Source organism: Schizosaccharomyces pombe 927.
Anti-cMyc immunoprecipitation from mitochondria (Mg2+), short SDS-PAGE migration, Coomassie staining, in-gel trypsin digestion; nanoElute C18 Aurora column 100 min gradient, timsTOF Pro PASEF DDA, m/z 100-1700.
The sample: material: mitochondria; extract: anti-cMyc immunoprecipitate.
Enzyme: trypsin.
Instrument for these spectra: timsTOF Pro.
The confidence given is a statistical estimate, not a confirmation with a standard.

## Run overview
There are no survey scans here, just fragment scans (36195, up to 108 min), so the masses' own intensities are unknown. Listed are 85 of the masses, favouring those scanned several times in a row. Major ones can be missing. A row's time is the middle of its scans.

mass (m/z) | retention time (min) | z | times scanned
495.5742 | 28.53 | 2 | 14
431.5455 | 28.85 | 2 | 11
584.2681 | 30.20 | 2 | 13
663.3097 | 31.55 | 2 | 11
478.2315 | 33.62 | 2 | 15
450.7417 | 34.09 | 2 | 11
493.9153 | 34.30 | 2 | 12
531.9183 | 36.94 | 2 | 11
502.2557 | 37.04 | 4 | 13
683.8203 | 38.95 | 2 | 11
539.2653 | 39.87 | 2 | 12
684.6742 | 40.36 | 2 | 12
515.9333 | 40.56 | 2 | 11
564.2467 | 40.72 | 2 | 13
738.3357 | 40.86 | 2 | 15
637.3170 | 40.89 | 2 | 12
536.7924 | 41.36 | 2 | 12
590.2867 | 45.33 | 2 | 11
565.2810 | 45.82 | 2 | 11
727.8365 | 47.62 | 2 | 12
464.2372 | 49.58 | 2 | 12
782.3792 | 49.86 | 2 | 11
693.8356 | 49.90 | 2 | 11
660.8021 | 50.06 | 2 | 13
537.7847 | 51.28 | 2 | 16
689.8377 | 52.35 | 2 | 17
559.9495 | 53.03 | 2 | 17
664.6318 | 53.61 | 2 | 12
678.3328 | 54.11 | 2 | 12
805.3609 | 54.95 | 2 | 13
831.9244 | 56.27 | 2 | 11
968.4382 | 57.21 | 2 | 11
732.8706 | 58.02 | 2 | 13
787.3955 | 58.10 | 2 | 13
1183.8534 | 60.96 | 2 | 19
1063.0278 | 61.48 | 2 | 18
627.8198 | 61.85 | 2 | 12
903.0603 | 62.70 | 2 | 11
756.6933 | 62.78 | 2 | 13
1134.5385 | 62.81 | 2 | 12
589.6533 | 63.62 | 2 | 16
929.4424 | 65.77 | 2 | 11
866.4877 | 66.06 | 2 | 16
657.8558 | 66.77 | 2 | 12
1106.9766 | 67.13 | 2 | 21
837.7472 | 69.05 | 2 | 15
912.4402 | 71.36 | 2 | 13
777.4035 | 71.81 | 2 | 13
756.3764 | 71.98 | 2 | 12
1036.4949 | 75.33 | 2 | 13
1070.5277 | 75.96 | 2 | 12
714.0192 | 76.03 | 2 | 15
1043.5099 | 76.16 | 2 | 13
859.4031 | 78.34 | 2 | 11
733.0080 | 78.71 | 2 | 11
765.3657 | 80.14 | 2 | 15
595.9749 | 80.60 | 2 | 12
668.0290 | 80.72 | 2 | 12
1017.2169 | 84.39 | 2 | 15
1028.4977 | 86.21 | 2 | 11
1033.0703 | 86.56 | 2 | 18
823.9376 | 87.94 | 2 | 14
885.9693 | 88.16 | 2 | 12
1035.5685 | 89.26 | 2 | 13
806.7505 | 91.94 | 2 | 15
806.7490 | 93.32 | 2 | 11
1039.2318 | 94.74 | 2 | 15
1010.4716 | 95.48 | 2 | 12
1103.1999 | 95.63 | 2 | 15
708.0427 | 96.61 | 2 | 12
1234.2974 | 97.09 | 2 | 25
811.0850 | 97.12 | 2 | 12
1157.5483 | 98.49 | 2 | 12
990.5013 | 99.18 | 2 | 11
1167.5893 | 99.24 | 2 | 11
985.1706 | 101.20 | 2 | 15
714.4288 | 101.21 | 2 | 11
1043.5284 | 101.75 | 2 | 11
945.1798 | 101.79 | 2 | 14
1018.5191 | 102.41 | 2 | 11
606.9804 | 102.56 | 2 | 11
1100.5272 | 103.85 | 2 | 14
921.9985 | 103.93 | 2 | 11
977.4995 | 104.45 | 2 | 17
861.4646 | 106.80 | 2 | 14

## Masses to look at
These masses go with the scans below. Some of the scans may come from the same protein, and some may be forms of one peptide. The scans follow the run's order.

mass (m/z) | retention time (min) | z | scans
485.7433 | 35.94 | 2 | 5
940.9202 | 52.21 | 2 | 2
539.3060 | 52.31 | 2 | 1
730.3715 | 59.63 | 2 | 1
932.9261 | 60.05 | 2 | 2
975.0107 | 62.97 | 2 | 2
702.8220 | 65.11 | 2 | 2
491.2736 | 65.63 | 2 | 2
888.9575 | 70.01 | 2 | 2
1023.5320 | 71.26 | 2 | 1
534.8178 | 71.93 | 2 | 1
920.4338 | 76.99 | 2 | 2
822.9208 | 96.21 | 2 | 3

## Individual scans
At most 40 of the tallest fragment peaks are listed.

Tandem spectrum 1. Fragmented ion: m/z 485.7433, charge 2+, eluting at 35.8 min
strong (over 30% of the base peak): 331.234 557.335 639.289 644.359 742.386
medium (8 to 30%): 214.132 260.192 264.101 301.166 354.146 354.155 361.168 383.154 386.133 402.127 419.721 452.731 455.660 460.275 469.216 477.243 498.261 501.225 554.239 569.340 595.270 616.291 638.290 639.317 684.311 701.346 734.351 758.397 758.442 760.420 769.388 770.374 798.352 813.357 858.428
Proposed peptide: DPNSPEALK
Probability: 0.99
Protein: Mitochondrial fission 1 protein (fis1, Q9USZ8)
Assigned peaks: 260.192 = y2 | 331.234 = y3 | 419.721 = y8-NH3++ | 460.275 = y4 | 557.335 = y5 | 644.359 = y6 | 758.397 = y7

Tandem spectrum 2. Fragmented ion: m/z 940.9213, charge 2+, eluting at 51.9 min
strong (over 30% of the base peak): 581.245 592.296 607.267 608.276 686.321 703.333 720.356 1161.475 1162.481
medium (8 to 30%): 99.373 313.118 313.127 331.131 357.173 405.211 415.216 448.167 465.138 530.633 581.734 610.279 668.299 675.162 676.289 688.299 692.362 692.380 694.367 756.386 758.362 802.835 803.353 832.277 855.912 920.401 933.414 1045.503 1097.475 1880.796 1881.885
Proposed peptide: YIQSDIPM[Oxidation]C[Carbamidomethyl]APNQGDR
Probability: 0.90
Protein: Uncharacterized membrane protein P31B10.04 (SPCP31B10.04, Q9USH0)
Assigned peaks: 405.211 = b3 | 581.245 = y10++ | 607.267 = b5 | 668.299 = y6-H2O | 686.321 = y6 | 692.362 = a6 | 703.333 = b6-NH3 | 720.356 = b6 | 802.835 = y14++ | 1097.475 = y10-CH4SO | 1161.475 = y10 | 1162.481 = y10 isotope

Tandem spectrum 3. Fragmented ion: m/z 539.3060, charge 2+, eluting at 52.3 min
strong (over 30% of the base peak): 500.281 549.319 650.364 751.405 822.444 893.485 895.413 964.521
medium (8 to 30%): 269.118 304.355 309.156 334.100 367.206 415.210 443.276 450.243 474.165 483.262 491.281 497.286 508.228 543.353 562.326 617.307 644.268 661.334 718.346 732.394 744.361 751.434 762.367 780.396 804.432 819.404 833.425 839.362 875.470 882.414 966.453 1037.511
Proposed peptide: IAAATTVQFR
Probability: 0.99
Protein: Uncharacterized mitochondrial carrier C227.03c (SPAC227.03c, Q9UTD6)
Assigned peaks: 367.206 = y6-H2O++ | 450.243 = y3 | 549.319 = y4 | 650.364 = y5 | 751.405 = y6 | 804.432 = y7-H2O | 822.444 = y7 | 875.470 = y8-H2O | 893.485 = y8 | 964.521 = y9

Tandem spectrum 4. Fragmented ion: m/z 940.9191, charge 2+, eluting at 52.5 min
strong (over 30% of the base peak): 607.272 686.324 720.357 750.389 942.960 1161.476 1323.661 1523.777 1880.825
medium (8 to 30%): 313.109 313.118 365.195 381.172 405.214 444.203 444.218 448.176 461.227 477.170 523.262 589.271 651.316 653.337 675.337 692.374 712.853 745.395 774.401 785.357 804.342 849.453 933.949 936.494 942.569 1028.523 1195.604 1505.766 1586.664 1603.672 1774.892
Same precursor as scan 2. Recurring here: that scan's b3, b5, b6, y6 and y10.
Proposed peptide: YIQSDIPM[Oxidation]C[Carbamidomethyl]APNQGDR
Probability: 0.90
Protein: Uncharacterized membrane protein P31B10.04 (SPCP31B10.04, Q9USH0)
Assigned peaks: 405.214 = b3 | 589.271 = y5 | 607.272 = b5 | 686.324 = y6 | 720.357 = b6 | 1161.476 = y10 | 1586.664 = y14-H2O | 1880.825 = precursor

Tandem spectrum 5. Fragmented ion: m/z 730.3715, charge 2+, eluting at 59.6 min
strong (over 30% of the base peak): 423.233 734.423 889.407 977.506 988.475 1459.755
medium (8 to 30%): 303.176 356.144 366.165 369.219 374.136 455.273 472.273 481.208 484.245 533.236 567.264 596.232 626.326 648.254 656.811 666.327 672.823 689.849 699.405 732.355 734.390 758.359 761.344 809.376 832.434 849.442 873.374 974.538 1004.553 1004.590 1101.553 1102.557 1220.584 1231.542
Proposed peptide: TGTVLVQIDDDQR
Probability: 0.99
Protein: Vacuolar membrane-associated protein iml1 (iml1, O74788)
Assigned peaks: 303.176 = y2 | 472.273 = b5 | 533.236 = y4 | 648.254 = y5 | 699.405 = b7 | 761.344 = y6 | 889.407 = y7 | 988.475 = y8 | 1101.553 = y9 | 1102.557 = y9 isotope

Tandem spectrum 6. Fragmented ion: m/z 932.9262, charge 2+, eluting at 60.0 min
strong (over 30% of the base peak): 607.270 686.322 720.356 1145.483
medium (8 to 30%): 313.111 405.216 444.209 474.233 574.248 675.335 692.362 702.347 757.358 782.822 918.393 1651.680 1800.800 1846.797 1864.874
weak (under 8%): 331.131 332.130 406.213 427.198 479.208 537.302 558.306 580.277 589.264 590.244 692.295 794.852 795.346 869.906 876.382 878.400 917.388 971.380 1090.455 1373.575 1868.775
Relative to scan 4, this peptide measures about 15.99 Da lighter. Shared peaks include that scan's b3, b5, b6, y5 and y6. Moved by the same mass: scan 4's y10 to 1145.483.
Proposed peptide: YIQSDIPMC[Carbamidomethyl]APNQGDR
Probability: 0.99
Protein: Uncharacterized membrane protein P31B10.04 (SPCP31B10.04, Q9USH0)
Assigned peaks: 405.216 = b3 | 444.209 = internal-IQSD | 474.233 = b4-H2O | 589.264 = y5 | 590.244 = b5-NH3 | 607.270 = b5 | 686.322 = y6 | 692.362 = a6 | 702.347 = b6-H2O | 720.356 = b6 | 757.358 = y7 | 794.852 = y14++ | 917.388 = y8 | 1090.455 = b9-H2O | 1145.483 = y10 | 1373.575 = y12

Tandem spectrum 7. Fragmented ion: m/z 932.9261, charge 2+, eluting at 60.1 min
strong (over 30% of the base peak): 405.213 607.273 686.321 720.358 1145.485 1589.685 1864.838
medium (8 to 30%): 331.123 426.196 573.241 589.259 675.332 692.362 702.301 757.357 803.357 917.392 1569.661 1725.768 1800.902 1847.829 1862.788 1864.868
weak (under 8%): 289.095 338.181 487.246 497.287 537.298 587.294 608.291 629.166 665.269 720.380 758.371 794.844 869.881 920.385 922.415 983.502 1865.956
The same precursor as scan 6 and at about the same time. Recurring here: scan 6's b5, b6, y5, y6, y7, y8, y10 and y14++.
Proposed peptide: YIQSDIPMC[Carbamidomethyl]APNQGDR
Probability: 0.99
Protein: Uncharacterized membrane protein P31B10.04 (SPCP31B10.04, Q9USH0)
Assigned peaks: 331.123 = internal-QSD | 405.213 = b3 | 573.241 = y10++ | 589.259 = y5 | 607.273 = b5 | 686.321 = y6 | 692.362 = a6 | 720.358 = b6 | 757.357 = y7 | 794.844 = y14++ | 917.392 = y8 | 1145.485 = y10 | 1864.838 = precursor

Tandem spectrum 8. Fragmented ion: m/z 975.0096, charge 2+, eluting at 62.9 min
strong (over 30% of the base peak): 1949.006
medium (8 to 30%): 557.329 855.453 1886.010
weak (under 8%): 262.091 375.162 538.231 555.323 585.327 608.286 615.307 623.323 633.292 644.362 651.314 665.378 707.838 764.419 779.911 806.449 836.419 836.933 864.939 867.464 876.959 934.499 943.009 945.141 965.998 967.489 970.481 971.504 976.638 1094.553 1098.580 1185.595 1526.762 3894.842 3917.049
Proposed peptide: YLNM[Oxidation]LLSKDPNSPEALK
Probability: 0.99
Protein: Mitochondrial fission 1 protein (fis1, Q9USZ8)
Assigned peaks: 538.231 = b4 | 557.329 = y5 | 623.323 = a5 | 644.362 = y6 | 651.314 = b5 | 779.911 = y14++ | 836.933 = y15++ | 855.453 = y8 | 943.009 = precursor-CH4SO++ | 965.998 = precursor-H2O++ | 970.481 = y9 | 1094.553 = b9 | 1098.580 = y10 | 1185.595 = y11 | 1949.006 = precursor

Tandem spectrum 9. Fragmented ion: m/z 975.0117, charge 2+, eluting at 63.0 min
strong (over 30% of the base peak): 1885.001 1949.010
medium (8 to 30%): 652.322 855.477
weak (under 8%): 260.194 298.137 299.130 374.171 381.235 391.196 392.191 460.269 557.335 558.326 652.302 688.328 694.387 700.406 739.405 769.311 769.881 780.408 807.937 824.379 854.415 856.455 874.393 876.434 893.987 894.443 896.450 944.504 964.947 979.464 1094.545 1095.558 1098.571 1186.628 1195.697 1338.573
Same precursor as scan 8 and at about the same time. Shared peaks include scan 8's b9, y5 and y10.
Proposed peptide: YLNM[Oxidation]LLSKDPNSPEALK
Probability: 0.90
Protein: Mitochondrial fission 1 protein (fis1, Q9USZ8)
Assigned peaks: 260.194 = y2 | 374.171 = b3-NH3 | 391.196 = b3 | 460.269 = y4 | 557.335 = y5 | 688.328 = b12-NH3++ | 1094.545 = b9 | 1098.571 = y10

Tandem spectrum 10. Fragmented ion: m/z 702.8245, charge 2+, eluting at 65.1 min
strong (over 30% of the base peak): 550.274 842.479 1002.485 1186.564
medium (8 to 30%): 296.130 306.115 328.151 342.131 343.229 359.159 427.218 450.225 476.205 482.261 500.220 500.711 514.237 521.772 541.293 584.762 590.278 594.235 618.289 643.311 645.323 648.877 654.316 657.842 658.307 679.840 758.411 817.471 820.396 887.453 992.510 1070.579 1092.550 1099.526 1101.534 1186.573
Proposed peptide: SMSPDELYTYAK
Probability: 0.99
Protein: Probable pyridoxal 5'-phosphate synthase subunit PDX1 (snz1, O14027)
Assigned peaks: 306.115 = b3 | 342.131 = internal-PDE | 482.261 = y4 | 550.274 = y9++ | 645.323 = y5 | 758.411 = y6 | 887.453 = y7 | 1002.485 = y8 | 1099.526 = y9 | 1186.564 = y10

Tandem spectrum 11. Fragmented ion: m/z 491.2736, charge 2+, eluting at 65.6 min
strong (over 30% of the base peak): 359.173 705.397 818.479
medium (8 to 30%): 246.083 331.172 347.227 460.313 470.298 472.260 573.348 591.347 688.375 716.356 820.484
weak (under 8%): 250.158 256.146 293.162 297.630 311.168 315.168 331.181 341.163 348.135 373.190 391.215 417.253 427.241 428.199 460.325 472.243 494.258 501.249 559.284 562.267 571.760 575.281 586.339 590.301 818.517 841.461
Proposed peptide: YLNMLLSK
Probability: 0.99
Protein: Mitochondrial fission 1 protein (fis1, Q9USZ8)
Assigned peaks: 347.227 = y3 | 359.173 = internal-LNM | 373.190 = b3-H2O | 460.313 = y4 | 472.260 = internal-LNML | 573.348 = y5-H2O | 591.347 = y5 | 688.375 = y6-NH3 | 705.397 = y6 | 818.479 = y7

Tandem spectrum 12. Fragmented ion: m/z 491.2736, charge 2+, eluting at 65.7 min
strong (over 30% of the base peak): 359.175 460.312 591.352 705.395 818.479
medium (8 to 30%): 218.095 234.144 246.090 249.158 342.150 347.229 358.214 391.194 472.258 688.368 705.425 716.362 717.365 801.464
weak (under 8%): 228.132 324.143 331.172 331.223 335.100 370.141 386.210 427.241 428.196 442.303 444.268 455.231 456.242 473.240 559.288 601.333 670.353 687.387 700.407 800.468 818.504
Same precursor as scan 11 and at about the same time. Recurring here: scan 11's y3, y4, y5, y6 and y7.
Proposed peptide: YLNMLLSK
Probability: 0.99
Protein: Mitochondrial fission 1 protein (fis1, Q9USZ8)
Assigned peaks: 218.095 = internal-NM-CO | 228.132 = internal-LN | 234.144 = y2 | 246.090 = internal-NM | 249.158 = a2 | 347.229 = y3 | 358.214 = internal-MLL | 359.175 = internal-LNM | 391.194 = b3 | 442.303 = y4-H2O | 460.312 = y4 | 472.258 = internal-LNML | 591.352 = y5 | 687.387 = y6-H2O | 688.368 = y6-NH3 | 705.395 = y6 | 800.468 = y7-H2O | 818.479 = y7

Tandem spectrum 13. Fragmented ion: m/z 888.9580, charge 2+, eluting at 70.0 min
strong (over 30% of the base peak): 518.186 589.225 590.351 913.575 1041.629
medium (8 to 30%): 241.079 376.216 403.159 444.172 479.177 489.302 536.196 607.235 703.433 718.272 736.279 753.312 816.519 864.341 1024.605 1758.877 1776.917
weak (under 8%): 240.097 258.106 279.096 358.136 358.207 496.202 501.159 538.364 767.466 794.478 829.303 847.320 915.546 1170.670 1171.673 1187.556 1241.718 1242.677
Proposed peptide: EQYDAEQPLITLQTK
Probability: 0.99
Protein: Mitochondrial fission 1 protein (fis1, Q9USZ8)
Assigned peaks: 240.097 = b2-H2O | 241.079 = b2-NH3 | 258.106 = b2 | 279.096 = internal-YD | 358.207 = y3-H2O | 376.216 = y3 | 403.159 = b3-H2O | 444.172 = internal-DAEQ | 479.177 = internal-YDAE | 489.302 = y4 | 518.186 = b4-H2O | 536.196 = b4 | 589.225 = b5-H2O | 590.351 = y5 | 607.235 = b5 | 703.433 = y6 | 718.272 = b6-H2O | 736.279 = b6 | 816.519 = y7 | 864.341 = b7 | 913.575 = y8 | 1024.605 = y9-NH3 | 1041.629 = y9 | 1170.670 = y10 | 1171.673 = y10 isotope | 1187.556 = b10 | 1241.718 = y11

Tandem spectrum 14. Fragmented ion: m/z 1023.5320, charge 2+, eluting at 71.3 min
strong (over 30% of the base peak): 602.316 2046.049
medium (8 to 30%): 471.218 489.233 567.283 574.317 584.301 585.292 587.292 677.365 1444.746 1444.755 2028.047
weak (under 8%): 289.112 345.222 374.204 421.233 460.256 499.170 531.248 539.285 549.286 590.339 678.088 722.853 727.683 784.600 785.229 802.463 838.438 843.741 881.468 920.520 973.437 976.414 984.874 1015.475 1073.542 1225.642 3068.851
Proposed peptide: EPVYLM[Oxidation]PSPLTDDLKRR
Probability: 0.55
Lower-ranked matches: another sequence or form 0.45
Protein: Vacuolar membrane-associated protein iml1 (iml1, O74788), if the peptide is right
Assigned peaks: 471.218 = b4-H2O | 489.233 = b4 | 584.301 = b5-H2O | 602.316 = b5 | 802.463 = y6 | 1444.755 = y12

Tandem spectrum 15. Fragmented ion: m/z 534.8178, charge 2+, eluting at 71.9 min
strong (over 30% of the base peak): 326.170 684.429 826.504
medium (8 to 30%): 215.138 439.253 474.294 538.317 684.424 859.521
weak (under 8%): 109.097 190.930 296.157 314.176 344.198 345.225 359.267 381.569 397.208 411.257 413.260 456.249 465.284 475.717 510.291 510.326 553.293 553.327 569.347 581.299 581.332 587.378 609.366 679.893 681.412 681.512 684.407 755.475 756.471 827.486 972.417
Proposed peptide: EIAAPIDLVK
Probability: 0.99
Protein: Probable pyridoxal 5'-phosphate synthase subunit PDX1 (snz1, O14027)
Assigned peaks: 215.138 = a2 | 296.157 = b3-H2O | 314.176 = b3 | 326.170 = internal-PID | 359.267 = y3 | 397.208 = internal-APID | 474.294 = y4 | 587.378 = y5 | 684.429 = y6 | 755.475 = y7 | 826.504 = y8

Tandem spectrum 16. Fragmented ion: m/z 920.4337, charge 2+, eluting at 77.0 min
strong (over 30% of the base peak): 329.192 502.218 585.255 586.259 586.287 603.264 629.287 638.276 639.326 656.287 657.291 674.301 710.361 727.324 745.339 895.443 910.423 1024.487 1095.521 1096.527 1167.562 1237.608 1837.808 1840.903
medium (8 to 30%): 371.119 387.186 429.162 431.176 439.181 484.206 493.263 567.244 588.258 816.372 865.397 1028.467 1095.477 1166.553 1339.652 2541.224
Proposed peptide: DLDSATAAAENAAFYGPR
Probability: 0.99
Protein: Uncharacterized membrane protein P31B10.04 (SPCP31B10.04, Q9USH0)
Assigned peaks: 329.192 = y3 | 387.186 = internal-LDSA | 431.176 = b4 | 484.206 = b5-H2O | 502.218 = b5 | 585.255 = b6-H2O | 603.264 = b6 | 639.326 = y5 | 656.287 = b7-H2O | 674.301 = b7 | 710.361 = y6 | 727.324 = b8-H2O | 745.339 = b8 | 816.372 = b9 | 895.443 = y8 | 1024.487 = y9 | 1095.521 = y10 | 1166.553 = y11 | 1237.608 = y12

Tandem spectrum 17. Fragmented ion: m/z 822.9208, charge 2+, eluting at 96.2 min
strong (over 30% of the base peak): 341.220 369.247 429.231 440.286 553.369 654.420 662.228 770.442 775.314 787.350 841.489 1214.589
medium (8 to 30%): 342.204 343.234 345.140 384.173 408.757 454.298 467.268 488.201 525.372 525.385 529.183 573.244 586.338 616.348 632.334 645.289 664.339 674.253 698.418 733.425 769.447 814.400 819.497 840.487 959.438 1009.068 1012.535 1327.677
Proposed peptide: VGVLAITDAGDSDILDA
Probability: 0.99
Protein: Large ribosomal subunit protein eL30A (rpl3001, P52808)
Assigned peaks: 341.220 = internal-GVLA | 342.204 = internal-DIL | 345.140 = internal-TDAG | 369.247 = b4 | 440.286 = b5 | 553.369 = b6 | 654.420 = b7 | 769.447 = b8 | 787.350 = y8-H2O | 814.400 = precursor-NH3++ | 840.487 = b9 | 1012.535 = b11 | 1214.589 = b13 | 1327.677 = b14

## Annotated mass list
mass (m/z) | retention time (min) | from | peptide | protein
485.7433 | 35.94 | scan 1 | DPNSPEALK | fis1
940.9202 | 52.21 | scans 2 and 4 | YIQSDIPM[Oxidation]C[Carbamidomethyl]APNQGDR | SPCP31B10.04
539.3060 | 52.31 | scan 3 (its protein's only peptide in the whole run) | IAAATTVQFR | SPAC227.03c (rests on one peptide)
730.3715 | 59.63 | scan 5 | TGTVLVQIDDDQR | iml1
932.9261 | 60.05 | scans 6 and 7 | YIQSDIPMC[Carbamidomethyl]APNQGDR | SPCP31B10.04
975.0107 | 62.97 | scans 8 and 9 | YLNM[Oxidation]LLSKDPNSPEALK | fis1
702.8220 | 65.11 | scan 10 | SMSPDELYTYAK | snz1
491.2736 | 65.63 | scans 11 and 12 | YLNMLLSK | fis1
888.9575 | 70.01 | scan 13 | EQYDAEQPLITLQTK | fis1
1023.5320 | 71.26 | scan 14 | EPVYLM[Oxidation]PSPLTDDLKRR (uncertain) | iml1, if the peptide is right
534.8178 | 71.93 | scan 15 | EIAAPIDLVK | snz1
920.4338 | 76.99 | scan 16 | DLDSATAAAENAAFYGPR | SPCP31B10.04
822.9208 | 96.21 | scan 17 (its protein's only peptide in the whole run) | VGVLAITDAGDSDILDA | rpl3001 (rests on one peptide)

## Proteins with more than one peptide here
- Scans 1, 8, 9, 11, 12 and 13: 4 peptides of Mitochondrial fission 1 protein (fis1, Q9USZ8). These scans cover residues 29-43 and 100-116 of its 160 residues.
- Scans 2, 4, 6, 7 and 16: 2 peptides of Uncharacterized membrane protein P31B10.04 (SPCP31B10.04, Q9USH0). These scans cover residues 76-91 and 180-197 of its 287 residues.
- Scans 10 and 15: 2 peptides of Probable pyridoxal 5'-phosphate synthase subunit PDX1 (snz1, O14027). These scans cover residues 178-199 of its 296 residues.